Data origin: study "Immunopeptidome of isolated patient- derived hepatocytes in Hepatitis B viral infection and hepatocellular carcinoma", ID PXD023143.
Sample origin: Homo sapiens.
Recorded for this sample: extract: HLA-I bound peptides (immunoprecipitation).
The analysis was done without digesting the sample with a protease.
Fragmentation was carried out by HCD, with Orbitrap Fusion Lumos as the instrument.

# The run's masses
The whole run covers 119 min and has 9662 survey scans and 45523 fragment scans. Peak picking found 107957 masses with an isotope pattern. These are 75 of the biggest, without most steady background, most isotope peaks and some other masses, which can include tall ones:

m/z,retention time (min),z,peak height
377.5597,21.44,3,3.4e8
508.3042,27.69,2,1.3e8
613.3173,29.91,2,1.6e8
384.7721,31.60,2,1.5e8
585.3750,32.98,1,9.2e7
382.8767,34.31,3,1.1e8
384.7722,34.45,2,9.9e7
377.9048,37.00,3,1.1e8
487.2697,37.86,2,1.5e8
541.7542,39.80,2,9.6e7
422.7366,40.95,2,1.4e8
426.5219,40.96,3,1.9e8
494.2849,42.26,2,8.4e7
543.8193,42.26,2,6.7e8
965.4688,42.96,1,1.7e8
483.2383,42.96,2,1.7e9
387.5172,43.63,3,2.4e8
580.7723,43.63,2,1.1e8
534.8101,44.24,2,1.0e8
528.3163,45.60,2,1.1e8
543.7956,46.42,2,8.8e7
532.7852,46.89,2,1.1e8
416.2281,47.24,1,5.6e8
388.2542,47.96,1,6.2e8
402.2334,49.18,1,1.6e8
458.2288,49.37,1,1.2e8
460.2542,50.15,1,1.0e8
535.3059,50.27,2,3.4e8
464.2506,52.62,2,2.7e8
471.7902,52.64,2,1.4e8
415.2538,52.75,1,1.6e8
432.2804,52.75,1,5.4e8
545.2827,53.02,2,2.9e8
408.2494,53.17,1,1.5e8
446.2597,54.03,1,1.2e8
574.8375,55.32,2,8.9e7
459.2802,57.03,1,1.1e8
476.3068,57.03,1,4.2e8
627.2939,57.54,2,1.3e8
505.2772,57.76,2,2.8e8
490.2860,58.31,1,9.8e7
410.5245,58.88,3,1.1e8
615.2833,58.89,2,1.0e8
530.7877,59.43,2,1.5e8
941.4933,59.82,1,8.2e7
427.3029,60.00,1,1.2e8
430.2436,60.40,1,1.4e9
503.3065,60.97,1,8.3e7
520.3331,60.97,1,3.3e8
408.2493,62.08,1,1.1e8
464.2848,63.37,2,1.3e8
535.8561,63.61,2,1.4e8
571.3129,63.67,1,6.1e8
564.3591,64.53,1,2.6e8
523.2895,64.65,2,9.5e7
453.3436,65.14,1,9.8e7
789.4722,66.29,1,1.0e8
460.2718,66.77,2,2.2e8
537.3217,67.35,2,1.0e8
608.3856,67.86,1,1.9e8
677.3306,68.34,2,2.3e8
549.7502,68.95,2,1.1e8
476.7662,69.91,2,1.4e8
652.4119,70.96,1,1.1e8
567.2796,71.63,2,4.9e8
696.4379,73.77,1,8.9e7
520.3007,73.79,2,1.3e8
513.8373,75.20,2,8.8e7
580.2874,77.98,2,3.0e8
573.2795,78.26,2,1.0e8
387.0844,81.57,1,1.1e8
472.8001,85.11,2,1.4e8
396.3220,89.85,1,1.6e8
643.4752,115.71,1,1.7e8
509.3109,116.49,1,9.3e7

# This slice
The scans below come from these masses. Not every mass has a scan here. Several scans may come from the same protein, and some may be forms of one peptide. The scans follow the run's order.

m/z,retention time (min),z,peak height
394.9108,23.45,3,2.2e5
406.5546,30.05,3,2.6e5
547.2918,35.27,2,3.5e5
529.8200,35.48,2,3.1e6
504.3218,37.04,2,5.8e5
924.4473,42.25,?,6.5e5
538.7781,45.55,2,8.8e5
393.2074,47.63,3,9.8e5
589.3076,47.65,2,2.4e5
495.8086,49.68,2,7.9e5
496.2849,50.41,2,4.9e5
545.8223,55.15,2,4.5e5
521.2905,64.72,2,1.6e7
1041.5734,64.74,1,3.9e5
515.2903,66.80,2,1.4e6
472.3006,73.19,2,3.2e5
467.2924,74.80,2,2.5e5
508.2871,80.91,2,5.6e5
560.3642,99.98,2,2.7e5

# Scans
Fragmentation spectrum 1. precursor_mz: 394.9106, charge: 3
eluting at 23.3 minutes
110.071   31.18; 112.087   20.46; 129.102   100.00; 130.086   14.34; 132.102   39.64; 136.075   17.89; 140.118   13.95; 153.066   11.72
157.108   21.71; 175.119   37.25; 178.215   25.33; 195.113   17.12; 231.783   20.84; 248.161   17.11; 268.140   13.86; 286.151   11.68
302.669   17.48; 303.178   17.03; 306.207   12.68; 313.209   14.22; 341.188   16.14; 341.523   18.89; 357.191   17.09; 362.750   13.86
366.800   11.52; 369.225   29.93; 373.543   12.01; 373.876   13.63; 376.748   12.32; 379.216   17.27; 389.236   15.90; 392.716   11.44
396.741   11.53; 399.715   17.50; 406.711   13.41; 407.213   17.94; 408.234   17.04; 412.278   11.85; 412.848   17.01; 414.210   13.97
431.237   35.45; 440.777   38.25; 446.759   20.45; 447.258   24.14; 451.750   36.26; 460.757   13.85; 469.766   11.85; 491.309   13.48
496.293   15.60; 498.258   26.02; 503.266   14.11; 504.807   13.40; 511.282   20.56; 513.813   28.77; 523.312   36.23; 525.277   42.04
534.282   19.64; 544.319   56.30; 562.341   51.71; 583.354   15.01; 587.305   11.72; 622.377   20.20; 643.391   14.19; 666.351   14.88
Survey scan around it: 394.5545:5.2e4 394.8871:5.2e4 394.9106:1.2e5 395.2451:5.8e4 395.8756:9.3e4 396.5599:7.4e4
Matched peaks: {"imm R-NH3": 112.087, "b2++": 157.108, "y1+": 175.119, "y2-NH3+": 286.151, "y2+": 303.178, "b2+": 313.209, "b6++": 376.748, "precursor-NH3+++": 389.236, "b3+": 412.278, "y3-NH3+": 414.210, "y3+": 431.237, "b7++": 440.777, "b8-NH3++": 496.293, "b8++": 504.807, "y8++": 513.813, "b4-NH3+": 523.312, "y4+": 544.319, "b5-NH3+": 622.377, "y5+": 643.391}
Top hit: RRVQVLQQR, firm
Protein: cGMP-dependent 3',5'-cyclic phosphodiesterase (PDE2A, O00408)

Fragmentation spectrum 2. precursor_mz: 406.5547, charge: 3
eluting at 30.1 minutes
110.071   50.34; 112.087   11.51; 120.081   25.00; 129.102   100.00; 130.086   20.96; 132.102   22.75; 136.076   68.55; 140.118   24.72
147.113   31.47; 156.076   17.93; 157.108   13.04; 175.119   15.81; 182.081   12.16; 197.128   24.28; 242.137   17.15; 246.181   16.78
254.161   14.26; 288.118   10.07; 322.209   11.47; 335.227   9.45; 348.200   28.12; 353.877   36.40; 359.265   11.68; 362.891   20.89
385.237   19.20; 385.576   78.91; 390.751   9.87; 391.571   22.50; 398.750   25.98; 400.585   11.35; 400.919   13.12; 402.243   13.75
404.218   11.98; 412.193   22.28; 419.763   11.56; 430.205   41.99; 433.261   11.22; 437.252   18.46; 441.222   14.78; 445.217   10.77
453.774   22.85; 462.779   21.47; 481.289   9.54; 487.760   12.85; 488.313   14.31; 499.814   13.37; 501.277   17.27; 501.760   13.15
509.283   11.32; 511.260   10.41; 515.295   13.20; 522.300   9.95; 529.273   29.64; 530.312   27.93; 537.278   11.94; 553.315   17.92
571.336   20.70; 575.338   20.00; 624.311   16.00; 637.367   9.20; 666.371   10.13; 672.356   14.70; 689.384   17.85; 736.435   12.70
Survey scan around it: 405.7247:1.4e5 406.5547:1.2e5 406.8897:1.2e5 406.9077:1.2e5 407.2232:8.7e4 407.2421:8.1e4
Matched peaks: {"imm R-NH3": 112.087, "y1-H2O+": 129.102, "y1-NH3+": 130.086, "y1+": 147.113, "y2+": 246.181, "y3+": 359.265, "b4-H2O+": 412.193, "b4+": 430.205, "y4+": 488.313, "a5+": 501.277, "b5-H2O+": 511.260, "b5+": 529.273, "y5+": 575.338, "y6-NH3+": 672.356, "y6+": 689.384}
Top hit: ERSGVNSELVK, firm
Protein: Protein DEK (DEK, P35659)

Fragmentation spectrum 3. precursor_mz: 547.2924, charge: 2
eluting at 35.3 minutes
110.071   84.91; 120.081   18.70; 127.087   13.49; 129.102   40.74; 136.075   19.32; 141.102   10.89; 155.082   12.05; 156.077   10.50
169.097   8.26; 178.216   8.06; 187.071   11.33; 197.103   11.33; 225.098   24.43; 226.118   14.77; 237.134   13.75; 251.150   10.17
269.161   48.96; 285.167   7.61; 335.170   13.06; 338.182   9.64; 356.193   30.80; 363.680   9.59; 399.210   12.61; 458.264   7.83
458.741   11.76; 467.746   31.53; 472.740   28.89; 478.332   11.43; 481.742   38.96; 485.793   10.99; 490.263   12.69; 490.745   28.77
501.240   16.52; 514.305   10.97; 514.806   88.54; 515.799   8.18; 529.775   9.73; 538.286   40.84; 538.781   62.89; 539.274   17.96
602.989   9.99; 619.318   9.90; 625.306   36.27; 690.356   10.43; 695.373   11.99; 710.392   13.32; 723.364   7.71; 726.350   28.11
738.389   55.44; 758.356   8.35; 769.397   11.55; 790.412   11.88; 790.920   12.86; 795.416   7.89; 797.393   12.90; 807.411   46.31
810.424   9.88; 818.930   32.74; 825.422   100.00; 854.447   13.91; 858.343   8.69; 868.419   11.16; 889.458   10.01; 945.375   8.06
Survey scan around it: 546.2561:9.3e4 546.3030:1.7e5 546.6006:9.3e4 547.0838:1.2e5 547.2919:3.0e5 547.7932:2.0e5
Matched peaks: {"imm H": 110.071, "internal SH-CO": 197.103, "internal SH": 225.098, "y2-H2O+": 251.150, "y2+": 269.161, "b2+": 285.167, "y3-H2O+": 338.182, "y3+": 356.193, "b3+": 399.210, "b8-H2O++": 472.740, "b8++": 481.742, "precursor-H2O++": 538.286, "precursor-NH3++": 538.781, "b5+": 625.306, "y6+": 695.373, "a6+": 710.392, "b6+": 738.389, "b7-H2O+": 807.411, "b7+": 825.422}
Top hit: QRNPEISHL, firm
Protein: Ubiquilin-2 (UBQLN2, Q9UHD9)

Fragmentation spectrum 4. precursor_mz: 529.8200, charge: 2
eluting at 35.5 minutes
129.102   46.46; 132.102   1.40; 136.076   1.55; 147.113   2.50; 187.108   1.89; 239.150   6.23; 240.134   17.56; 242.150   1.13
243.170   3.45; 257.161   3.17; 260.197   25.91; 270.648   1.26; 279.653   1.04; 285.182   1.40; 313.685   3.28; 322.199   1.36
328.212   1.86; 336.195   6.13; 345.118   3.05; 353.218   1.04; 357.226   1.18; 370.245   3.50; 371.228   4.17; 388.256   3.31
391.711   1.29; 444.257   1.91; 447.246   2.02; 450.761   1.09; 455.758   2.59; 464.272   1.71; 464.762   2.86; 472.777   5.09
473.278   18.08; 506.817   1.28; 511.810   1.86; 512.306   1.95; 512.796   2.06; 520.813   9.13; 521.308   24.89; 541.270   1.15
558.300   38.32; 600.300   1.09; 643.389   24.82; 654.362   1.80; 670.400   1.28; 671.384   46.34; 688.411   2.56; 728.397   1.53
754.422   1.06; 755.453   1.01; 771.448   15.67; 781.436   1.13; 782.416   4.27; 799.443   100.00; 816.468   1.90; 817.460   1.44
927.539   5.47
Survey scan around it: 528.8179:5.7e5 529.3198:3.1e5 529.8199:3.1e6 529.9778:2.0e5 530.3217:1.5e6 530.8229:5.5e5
Matched peaks: {"y1+": 132.102, "internal IQ": 242.150, "y2-NH3+": 243.170, "internal QK": 257.161, "y2+": 260.197, "b5-H2O++": 270.648, "b5++": 279.653, "b6++": 336.195, "b3+": 357.226, "y3-H2O+": 370.245, "y3-NH3+": 371.228, "y3+": 388.256, "b7-NH3++": 391.711, "b4+": 444.257, "b8-NH3++": 455.758, "b8++": 464.272, "precursor-H2O++": 520.813, "precursor-NH3++": 521.308, "b5-NH3+": 541.270, "b5+": 558.300, "a6+": 643.389, "b6-NH3+": 654.362, "b6+": 671.384, "a7+": 771.448, "b7-H2O+": 781.436, "b7-NH3+": 782.416, "b7+": 799.443, "b8+": 927.539}
Top hit: RISSNIQKI, firm
Protein: Syntaxin-7 (STX7, O15400)

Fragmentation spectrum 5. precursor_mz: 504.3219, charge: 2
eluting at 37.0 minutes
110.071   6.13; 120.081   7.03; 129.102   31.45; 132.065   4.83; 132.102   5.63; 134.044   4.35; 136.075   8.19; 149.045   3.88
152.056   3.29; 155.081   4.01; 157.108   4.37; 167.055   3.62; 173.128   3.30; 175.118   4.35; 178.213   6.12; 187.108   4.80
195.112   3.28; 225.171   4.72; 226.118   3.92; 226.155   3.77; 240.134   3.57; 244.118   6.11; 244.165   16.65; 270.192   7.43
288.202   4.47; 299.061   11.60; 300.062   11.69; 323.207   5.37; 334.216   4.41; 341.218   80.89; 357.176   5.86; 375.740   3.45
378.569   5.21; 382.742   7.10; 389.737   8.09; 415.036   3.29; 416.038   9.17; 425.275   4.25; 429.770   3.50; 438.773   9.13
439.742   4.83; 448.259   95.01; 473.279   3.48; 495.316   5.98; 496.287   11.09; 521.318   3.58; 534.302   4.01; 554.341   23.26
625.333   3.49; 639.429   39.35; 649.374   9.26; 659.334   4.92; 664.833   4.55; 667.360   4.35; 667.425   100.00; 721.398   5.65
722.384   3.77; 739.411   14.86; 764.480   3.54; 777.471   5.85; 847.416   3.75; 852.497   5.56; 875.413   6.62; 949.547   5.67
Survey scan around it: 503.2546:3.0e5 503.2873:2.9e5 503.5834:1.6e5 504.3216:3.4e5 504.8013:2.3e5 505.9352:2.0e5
Matched peaks: {"y1-H2O+": 129.102, "y2-H2O+": 226.155, "y2+": 244.165, "y3-H2O+": 323.207, "b6++": 334.216, "y3+": 341.218, "b7++": 382.742, "precursor-H2O++": 495.316, "b5+": 554.341, "a6+": 639.429, "b6+": 667.425, "b7+": 764.480}
Top hit: QRVGIIPPK, good
Protein: 26S proteasome regulatory subunit 10B (PSMC6, P62333)

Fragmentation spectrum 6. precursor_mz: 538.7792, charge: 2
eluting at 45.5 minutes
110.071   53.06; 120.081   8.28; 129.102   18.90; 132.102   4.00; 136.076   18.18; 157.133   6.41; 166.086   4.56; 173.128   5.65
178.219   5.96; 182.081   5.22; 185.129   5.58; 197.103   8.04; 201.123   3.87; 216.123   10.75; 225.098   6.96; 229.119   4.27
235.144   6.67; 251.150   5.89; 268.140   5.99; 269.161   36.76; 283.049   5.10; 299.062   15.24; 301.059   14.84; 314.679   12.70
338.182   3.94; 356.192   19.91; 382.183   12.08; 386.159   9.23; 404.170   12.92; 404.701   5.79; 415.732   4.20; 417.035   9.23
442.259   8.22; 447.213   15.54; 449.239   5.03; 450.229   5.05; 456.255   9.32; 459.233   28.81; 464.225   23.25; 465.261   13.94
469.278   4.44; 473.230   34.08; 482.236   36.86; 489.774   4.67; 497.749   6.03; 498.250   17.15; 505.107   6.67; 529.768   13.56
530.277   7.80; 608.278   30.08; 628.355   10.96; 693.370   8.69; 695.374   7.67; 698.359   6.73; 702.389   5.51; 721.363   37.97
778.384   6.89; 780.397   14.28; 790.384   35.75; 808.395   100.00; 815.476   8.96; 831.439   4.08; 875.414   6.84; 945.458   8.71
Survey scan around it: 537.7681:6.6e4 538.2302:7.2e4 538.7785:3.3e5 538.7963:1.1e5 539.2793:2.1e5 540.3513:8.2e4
Against scan 3, the neutral mass is about 17.03 Da lighter. Recurring here: that scan's y2+, y3+ and y6+. Shifted by that mass: scan 3's b2+ to 268.140, b3+ to 382.183, b5+ to 608.278, b6+ to 721.363, b7+ to 808.395.
Matched peaks: {"imm H": 110.071, "y1+": 132.102, "internal IS-CO": 173.128, "internal SH-CO": 197.103, "internal IS": 201.123, "internal SH": 225.098, "y4++": 235.144, "y2-H2O+": 251.150, "b2+": 268.140, "y2+": 269.161, "y3-H2O+": 338.182, "y3+": 356.192, "b3+": 382.183, "b7++": 404.701, "b8-H2O++": 464.225, "y4+": 469.278, "b8++": 473.230, "precursor-H2O++": 529.768, "b5+": 608.278, "a6+": 693.370, "y6+": 695.374, "b6+": 721.363, "a7+": 780.397, "b7-H2O+": 790.384, "b7+": 808.395, "b8+": 945.458}
Top hit: [Gln->pyro-Glu]-QRNPEISHL, firm
Protein: Ubiquilin-2 (UBQLN2, Q9UHD9)

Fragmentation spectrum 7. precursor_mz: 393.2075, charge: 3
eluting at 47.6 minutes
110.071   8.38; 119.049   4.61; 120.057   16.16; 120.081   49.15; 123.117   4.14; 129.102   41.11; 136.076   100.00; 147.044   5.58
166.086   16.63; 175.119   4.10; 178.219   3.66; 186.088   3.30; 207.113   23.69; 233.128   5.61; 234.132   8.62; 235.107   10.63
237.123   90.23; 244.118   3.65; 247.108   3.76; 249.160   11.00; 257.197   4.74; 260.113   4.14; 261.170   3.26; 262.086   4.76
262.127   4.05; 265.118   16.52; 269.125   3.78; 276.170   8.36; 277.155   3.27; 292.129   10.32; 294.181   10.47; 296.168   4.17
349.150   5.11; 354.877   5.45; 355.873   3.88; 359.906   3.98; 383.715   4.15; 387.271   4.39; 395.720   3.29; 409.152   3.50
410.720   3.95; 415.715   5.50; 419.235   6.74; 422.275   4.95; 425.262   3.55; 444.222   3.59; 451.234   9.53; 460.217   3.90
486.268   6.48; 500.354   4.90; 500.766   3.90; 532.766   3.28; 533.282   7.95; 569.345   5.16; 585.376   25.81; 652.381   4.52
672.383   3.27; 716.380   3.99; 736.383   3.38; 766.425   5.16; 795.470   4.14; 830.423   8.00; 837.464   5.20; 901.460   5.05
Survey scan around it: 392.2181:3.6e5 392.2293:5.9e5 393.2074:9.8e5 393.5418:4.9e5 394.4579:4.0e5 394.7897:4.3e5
Matched peaks: {"imm F": 120.081, "imm Y": 136.076, "y1+": 166.086, "a2+": 249.160, "y2-H2O+": 276.170, "b2+": 277.155, "y2+": 294.181, "internal YAN": 349.150, "y6-CH4SO++": 383.715, "internal NM[Oxidation]F": 409.152, "y6++": 415.715, "y7-CH4SO++": 419.235, "y3+": 422.275, "b4-H2O+": 444.222, "y7++": 451.234, "y8-CH4SO++": 500.766, "y8++": 532.766, "y4+": 569.345, "y5-CH4SO+": 652.381, "y5+": 716.380, "y6-CH4SO+": 766.425, "y6+": 830.423, "y7-CH4SO+": 837.464, "y7+": 901.460}
Top hit: IYANM[Oxidation]FKKF, firm
Protein: Peptidyl-prolyl cis-trans isomerase FKBP5 (FKBP5, Q13451)

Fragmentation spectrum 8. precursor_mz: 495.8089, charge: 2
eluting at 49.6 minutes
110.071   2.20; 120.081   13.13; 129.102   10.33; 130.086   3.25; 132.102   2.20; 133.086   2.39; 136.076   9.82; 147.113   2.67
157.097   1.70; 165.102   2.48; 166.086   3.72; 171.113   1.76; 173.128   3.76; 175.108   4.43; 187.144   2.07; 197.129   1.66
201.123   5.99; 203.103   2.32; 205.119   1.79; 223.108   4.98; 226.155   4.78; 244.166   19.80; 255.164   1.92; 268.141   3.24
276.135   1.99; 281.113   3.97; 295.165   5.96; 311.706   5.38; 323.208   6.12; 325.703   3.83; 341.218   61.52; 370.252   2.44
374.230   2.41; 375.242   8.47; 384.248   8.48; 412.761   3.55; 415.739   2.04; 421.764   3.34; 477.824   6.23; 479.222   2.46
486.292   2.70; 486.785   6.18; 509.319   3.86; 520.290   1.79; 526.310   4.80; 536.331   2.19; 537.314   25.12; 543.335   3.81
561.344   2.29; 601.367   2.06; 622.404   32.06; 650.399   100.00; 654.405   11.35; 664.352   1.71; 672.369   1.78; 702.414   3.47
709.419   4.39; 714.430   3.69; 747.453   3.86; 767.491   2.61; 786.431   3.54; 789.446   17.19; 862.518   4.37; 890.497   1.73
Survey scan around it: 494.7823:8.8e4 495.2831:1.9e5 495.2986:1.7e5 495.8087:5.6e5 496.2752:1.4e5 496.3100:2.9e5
Relative to scan 5, this peptide measures about 17.03 Da lighter. Recurring here: that scan's y2+ and y3+. Moved by the same mass, divided by the ion's charge: that scan's b5+ to 537.314, b6+ to 650.399, b6++ to 325.703, b7+ to 747.453, b7++ to 374.230.
Matched peaks: {"y1-H2O+": 129.102, "y1-NH3+": 130.086, "y1+": 147.113, "internal VG": 157.097, "internal GI": 171.113, "y2-H2O+": 226.155, "y2+": 244.166, "b2+": 268.141, "y3-H2O+": 323.208, "b6++": 325.703, "y3+": 341.218, "b7++": 374.230, "a5+": 509.319, "b5-NH3+": 520.290, "b5+": 537.314, "a6+": 622.404, "b6+": 650.399, "b7+": 747.453}
Top hit: [Gln->pyro-Glu]-QRVGIIPPK, firm
Protein: 26S proteasome regulatory subunit 10B (PSMC6, P62333)

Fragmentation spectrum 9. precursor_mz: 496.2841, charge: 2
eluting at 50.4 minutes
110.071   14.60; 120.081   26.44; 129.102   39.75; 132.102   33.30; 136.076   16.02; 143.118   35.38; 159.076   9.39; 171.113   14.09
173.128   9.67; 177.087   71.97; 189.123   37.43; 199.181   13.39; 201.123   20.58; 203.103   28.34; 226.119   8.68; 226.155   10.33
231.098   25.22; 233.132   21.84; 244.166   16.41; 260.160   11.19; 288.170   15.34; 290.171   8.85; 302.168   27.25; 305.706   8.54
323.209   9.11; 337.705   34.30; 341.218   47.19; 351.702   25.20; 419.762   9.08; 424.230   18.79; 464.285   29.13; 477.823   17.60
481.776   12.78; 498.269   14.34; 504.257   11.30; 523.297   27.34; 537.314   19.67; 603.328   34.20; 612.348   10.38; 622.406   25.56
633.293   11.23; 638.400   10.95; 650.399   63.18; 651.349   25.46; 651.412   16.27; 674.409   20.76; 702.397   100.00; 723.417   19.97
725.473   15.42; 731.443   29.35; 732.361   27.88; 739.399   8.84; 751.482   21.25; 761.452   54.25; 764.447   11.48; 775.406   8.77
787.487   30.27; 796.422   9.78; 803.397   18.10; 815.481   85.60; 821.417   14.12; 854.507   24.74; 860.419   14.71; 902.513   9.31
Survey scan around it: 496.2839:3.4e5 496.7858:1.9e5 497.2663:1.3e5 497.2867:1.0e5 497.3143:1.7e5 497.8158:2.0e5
Matched peaks: {"y2-H2O+": 159.076, "y2+": 177.087, "a2+": 233.132, "y3+": 290.171, "b5++": 302.168, "b6++": 351.702, "precursor-CH4SO++": 464.285, "b4+": 504.257, "b5+": 603.328, "b6-CH4SO+": 638.400, "b6+": 702.397, "y7+": 731.443, "b7-CH4SO+": 751.482, "a7+": 787.487, "b7+": 815.481, "b8+": 902.513}
Top hit: M[Oxidation]LSRVVLSA, firm
Protein: ATP synthase peripheral stalk subunit b, mitochondrial (ATP5PB, P24539)

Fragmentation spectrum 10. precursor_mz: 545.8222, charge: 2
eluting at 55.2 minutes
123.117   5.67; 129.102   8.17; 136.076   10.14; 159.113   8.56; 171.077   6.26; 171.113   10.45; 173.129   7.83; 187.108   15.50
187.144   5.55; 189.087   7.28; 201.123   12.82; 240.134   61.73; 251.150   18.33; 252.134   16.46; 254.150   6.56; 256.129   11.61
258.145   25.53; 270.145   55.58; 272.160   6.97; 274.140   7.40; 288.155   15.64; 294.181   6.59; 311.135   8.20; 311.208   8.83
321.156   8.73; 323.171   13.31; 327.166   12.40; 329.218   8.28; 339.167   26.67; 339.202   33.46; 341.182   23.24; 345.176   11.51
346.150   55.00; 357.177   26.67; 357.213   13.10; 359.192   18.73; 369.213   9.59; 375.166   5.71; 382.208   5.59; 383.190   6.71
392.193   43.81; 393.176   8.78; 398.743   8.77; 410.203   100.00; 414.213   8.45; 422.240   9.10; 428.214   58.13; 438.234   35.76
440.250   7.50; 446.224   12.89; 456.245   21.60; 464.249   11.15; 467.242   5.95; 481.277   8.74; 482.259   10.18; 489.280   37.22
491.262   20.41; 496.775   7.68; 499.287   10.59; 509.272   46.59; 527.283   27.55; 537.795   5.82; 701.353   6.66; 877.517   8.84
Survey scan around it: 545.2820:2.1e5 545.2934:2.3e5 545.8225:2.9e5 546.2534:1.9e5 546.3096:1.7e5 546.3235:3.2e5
Matched peaks: {"imm Y": 136.076, "b7++": 398.743, "b4+": 414.213, "b5+": 527.283, "y7+": 877.517}
Top hit: GRAEIIRYI, good
Protein: Hematopoietic prostaglandin D synthase (HPGDS, O60760)

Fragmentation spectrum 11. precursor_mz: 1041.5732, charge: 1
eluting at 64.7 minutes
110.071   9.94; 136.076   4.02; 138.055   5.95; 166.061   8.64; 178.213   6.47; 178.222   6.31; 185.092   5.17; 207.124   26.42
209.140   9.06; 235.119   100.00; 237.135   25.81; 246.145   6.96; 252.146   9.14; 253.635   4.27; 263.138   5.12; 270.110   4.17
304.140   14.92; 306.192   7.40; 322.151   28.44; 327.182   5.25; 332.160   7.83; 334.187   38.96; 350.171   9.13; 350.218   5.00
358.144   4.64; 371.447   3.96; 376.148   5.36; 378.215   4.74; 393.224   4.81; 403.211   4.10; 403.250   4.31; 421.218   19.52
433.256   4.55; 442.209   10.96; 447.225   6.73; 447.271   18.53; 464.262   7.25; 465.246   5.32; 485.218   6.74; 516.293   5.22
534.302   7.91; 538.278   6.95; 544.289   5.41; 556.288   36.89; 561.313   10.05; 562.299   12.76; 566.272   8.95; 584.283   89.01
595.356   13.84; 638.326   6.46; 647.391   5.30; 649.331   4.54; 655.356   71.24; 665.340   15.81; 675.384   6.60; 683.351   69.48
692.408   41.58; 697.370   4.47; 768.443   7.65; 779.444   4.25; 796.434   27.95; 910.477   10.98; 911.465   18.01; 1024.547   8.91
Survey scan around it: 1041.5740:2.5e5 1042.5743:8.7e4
Matched peaks: {"imm H": 110.071, "imm Y": 136.076, "y2+": 246.145, "b2+": 263.138, "internal SPH-H2O": 304.140, "internal SPH": 322.151, "internal PHV": 334.187, "b3+": 350.171, "internal HVL": 350.218, "internal SPHV": 421.218, "b4+": 447.225, "internal PHVL": 447.271, "internal HVLN": 464.262, "a5+": 556.288, "internal PHVLN": 561.313, "b5-H2O+": 566.272, "b5+": 584.283, "y5+": 595.356, "a6+": 655.356, "b6-H2O+": 665.340, "y6-NH3+": 675.384, "b6+": 683.351, "y6+": 692.408, "a7+": 768.443, "y7+": 779.444, "b7+": 796.434, "b8+": 910.477, "precursor-NH3+": 1024.547}
Top hit: VYSPHVLNL, firm
Protein: Dynamin-2 (DNM2, P50570) (or a close relative)

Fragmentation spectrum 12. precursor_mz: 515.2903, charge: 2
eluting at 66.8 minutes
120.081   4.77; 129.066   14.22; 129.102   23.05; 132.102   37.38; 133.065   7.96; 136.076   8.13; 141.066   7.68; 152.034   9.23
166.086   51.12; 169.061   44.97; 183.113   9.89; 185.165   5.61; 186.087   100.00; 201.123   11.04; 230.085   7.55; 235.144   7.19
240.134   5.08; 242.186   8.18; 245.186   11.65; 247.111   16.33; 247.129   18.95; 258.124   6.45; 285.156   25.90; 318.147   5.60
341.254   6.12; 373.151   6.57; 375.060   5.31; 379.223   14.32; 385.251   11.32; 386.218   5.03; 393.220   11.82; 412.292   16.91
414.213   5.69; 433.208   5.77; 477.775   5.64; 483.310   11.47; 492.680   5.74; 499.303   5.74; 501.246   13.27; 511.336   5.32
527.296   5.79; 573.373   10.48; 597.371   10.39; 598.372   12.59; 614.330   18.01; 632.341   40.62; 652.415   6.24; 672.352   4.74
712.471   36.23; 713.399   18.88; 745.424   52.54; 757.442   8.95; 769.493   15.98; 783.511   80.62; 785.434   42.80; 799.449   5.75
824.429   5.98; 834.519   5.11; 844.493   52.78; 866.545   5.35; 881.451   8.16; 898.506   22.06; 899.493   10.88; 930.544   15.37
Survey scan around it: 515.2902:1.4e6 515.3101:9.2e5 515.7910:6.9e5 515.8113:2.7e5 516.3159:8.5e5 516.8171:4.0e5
Matched peaks: {"y1+": 132.102, "b2-NH3+": 169.061, "b2+": 186.087, "y2+": 247.129, "b3+": 285.156, "internal VIK": 341.254, "internal AWD": 373.151, "internal KAW": 386.218, "internal VIKA": 412.292, "y3+": 433.208, "y8-H2O++": 477.775, "internal IKAW": 499.303, "internal KAWD": 501.246, "b6+": 597.371, "y5-H2O+": 614.330, "y5+": 632.341, "y6+": 745.424, "y7+": 844.493, "b8-NH3+": 881.451}
Top hit: GQVIKAWDI, firm
Protein: Peptidyl-prolyl cis-trans isomerase FKBP5 (FKBP5, Q13451)
Another precursor seems to contribute: VM[Oxidation]APRTLLL, charge 2, m/z 515.31; its peaks: y2+ 245.186, b2+ 247.111, b3+ 318.147, b6+ 672.352, y6+ 712.471, y7+ 783.511, b7+ 785.434, y8+ 930.544

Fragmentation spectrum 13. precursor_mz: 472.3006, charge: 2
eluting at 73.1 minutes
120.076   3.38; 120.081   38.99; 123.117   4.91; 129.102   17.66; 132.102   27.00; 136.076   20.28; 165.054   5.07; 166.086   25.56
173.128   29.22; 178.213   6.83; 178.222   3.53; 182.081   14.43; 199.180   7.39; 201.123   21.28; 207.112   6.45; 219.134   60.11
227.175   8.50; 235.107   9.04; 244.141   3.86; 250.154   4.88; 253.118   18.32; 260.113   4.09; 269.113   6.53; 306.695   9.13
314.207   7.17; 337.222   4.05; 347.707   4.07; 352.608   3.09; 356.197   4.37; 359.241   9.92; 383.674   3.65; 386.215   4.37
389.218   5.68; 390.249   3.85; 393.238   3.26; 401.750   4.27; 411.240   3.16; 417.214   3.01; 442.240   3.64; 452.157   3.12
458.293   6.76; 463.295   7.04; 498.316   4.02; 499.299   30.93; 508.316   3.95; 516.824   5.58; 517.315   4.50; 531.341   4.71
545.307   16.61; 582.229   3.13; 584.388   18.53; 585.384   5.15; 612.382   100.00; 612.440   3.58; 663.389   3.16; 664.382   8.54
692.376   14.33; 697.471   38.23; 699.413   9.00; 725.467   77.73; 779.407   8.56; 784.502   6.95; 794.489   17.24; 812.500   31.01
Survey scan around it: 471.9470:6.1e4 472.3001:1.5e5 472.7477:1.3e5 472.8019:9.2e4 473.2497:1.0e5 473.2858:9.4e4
Matched peaks: {"y1+": 132.102, "internal IL-CO": 199.180, "y2-H2O+": 201.123, "y2+": 219.134, "internal IL": 227.175, "b2+": 244.141, "b5++": 250.154, "b6++": 306.695, "y3-H2O+": 314.207, "b4+": 386.215, "precursor-H2O++": 463.295, "b5+": 499.299, "a6+": 584.388, "b6+": 612.382, "a7+": 697.471, "b7+": 725.467, "a8+": 784.502, "b8-H2O+": 794.489, "b8+": 812.500}
Top hit: SRAAILLSI, fair or RTQILLSL, speculative
More than one sequence is compatible with the scan.
Protein: Homocysteine-responsive endoplasmic reticulum-resident ubiquitin-like domain member 2 protein (HERPUD2, Q9BSE4), if the peptide is right

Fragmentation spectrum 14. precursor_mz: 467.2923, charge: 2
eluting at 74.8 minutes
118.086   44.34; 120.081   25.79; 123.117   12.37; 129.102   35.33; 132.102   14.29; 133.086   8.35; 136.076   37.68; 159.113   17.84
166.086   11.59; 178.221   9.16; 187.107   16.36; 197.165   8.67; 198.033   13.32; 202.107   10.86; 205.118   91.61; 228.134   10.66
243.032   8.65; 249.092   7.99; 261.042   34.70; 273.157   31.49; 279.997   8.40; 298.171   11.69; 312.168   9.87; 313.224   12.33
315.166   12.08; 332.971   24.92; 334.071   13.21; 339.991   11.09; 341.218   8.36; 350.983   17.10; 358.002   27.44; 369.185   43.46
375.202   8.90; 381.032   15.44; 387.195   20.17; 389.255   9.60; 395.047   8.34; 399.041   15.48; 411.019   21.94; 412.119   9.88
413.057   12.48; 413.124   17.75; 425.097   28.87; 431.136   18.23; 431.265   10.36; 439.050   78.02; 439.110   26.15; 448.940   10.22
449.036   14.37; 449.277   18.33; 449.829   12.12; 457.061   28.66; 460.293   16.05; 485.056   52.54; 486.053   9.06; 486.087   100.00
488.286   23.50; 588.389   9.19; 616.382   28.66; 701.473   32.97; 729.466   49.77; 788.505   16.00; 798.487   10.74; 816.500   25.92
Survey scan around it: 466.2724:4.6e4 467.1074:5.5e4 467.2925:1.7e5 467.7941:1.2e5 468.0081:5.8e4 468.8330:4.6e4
Matched peaks: {"y1+": 118.086, "imm F": 120.081, "y2-H2O+": 187.107, "y2+": 205.118, "b3+": 228.134, "a4+": 313.224, "b4+": 341.218, "internal IFK": 389.255, "internal LGIF": 431.265, "a5+": 460.293, "b5+": 488.286, "a6+": 588.389, "b6+": 616.382, "a7+": 701.473, "b7+": 729.466, "a8+": 788.505, "b8-H2O+": 798.487, "b8+": 816.500}
Top hit: GLGIFKISV, good or KIFLGGLSV, speculative
More than one sequence is compatible with the scan.
Protein: Cadherin-7 (CDH7, Q9ULB5)

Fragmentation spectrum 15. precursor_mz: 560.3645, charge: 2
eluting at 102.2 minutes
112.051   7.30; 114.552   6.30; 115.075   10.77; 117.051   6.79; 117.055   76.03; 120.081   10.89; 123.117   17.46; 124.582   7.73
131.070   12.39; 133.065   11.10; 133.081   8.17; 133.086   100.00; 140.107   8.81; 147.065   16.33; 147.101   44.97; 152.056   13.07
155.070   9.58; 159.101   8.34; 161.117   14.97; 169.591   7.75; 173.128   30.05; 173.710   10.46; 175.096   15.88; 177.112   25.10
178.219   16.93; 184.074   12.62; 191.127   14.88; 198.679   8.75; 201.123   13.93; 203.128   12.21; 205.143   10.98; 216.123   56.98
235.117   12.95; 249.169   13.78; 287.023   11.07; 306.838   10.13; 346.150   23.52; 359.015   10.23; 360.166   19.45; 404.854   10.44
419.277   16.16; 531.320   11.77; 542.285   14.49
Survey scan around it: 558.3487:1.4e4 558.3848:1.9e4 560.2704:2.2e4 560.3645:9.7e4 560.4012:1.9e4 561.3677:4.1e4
Matched peaks: no ion series assigned
Top hit: unidentified

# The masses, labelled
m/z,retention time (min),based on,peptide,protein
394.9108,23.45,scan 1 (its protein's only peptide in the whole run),RRVQVLQQR,PDE2A (rests on one peptide)
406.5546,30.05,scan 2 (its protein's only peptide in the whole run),ERSGVNSELVK,DEK (rests on one peptide)
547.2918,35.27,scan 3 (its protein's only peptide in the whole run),QRNPEISHL,UBQLN2 (rests on one peptide)
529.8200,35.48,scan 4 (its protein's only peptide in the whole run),RISSNIQKI,STX7 (rests on one peptide)
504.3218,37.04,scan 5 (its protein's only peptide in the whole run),QRVGIIPPK,PSMC6 (rests on one peptide)
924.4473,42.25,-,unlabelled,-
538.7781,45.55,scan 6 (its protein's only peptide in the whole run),[Gln->pyro-Glu]-QRNPEISHL,UBQLN2 (rests on one peptide)
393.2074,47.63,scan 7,IYANM[Oxidation]FKKF,FKBP5
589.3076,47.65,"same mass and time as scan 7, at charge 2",IYANM[Oxidation]FKKF,FKBP5
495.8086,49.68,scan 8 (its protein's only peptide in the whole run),[Gln->pyro-Glu]-QRVGIIPPK,PSMC6 (rests on one peptide)
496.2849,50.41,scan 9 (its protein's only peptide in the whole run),M[Oxidation]LSRVVLSA,ATP5PB (rests on one peptide)
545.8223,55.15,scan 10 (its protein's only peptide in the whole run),GRAEIIRYI,HPGDS (rests on one peptide)
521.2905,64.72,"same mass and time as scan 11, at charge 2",VYSPHVLNL,DNM2 (or a close relative)
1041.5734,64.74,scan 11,VYSPHVLNL,DNM2 (or a close relative)
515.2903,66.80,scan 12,GQVIKAWDI,FKBP5
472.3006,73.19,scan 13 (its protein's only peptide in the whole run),SRAAILLSI (uncertain),"HERPUD2, if the peptide is right (rests on one peptide)"
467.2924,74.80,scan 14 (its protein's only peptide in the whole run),GLGIFKISV,CDH7 (rests on one peptide)
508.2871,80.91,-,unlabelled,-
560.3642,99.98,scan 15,unlabelled,-

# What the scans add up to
- Scans 7 and 12: 2 peptides of Peptidyl-prolyl cis-trans isomerase FKBP5 (FKBP5, Q13451). These scans cover residues 84-92 and 408-416 of its 457 residues.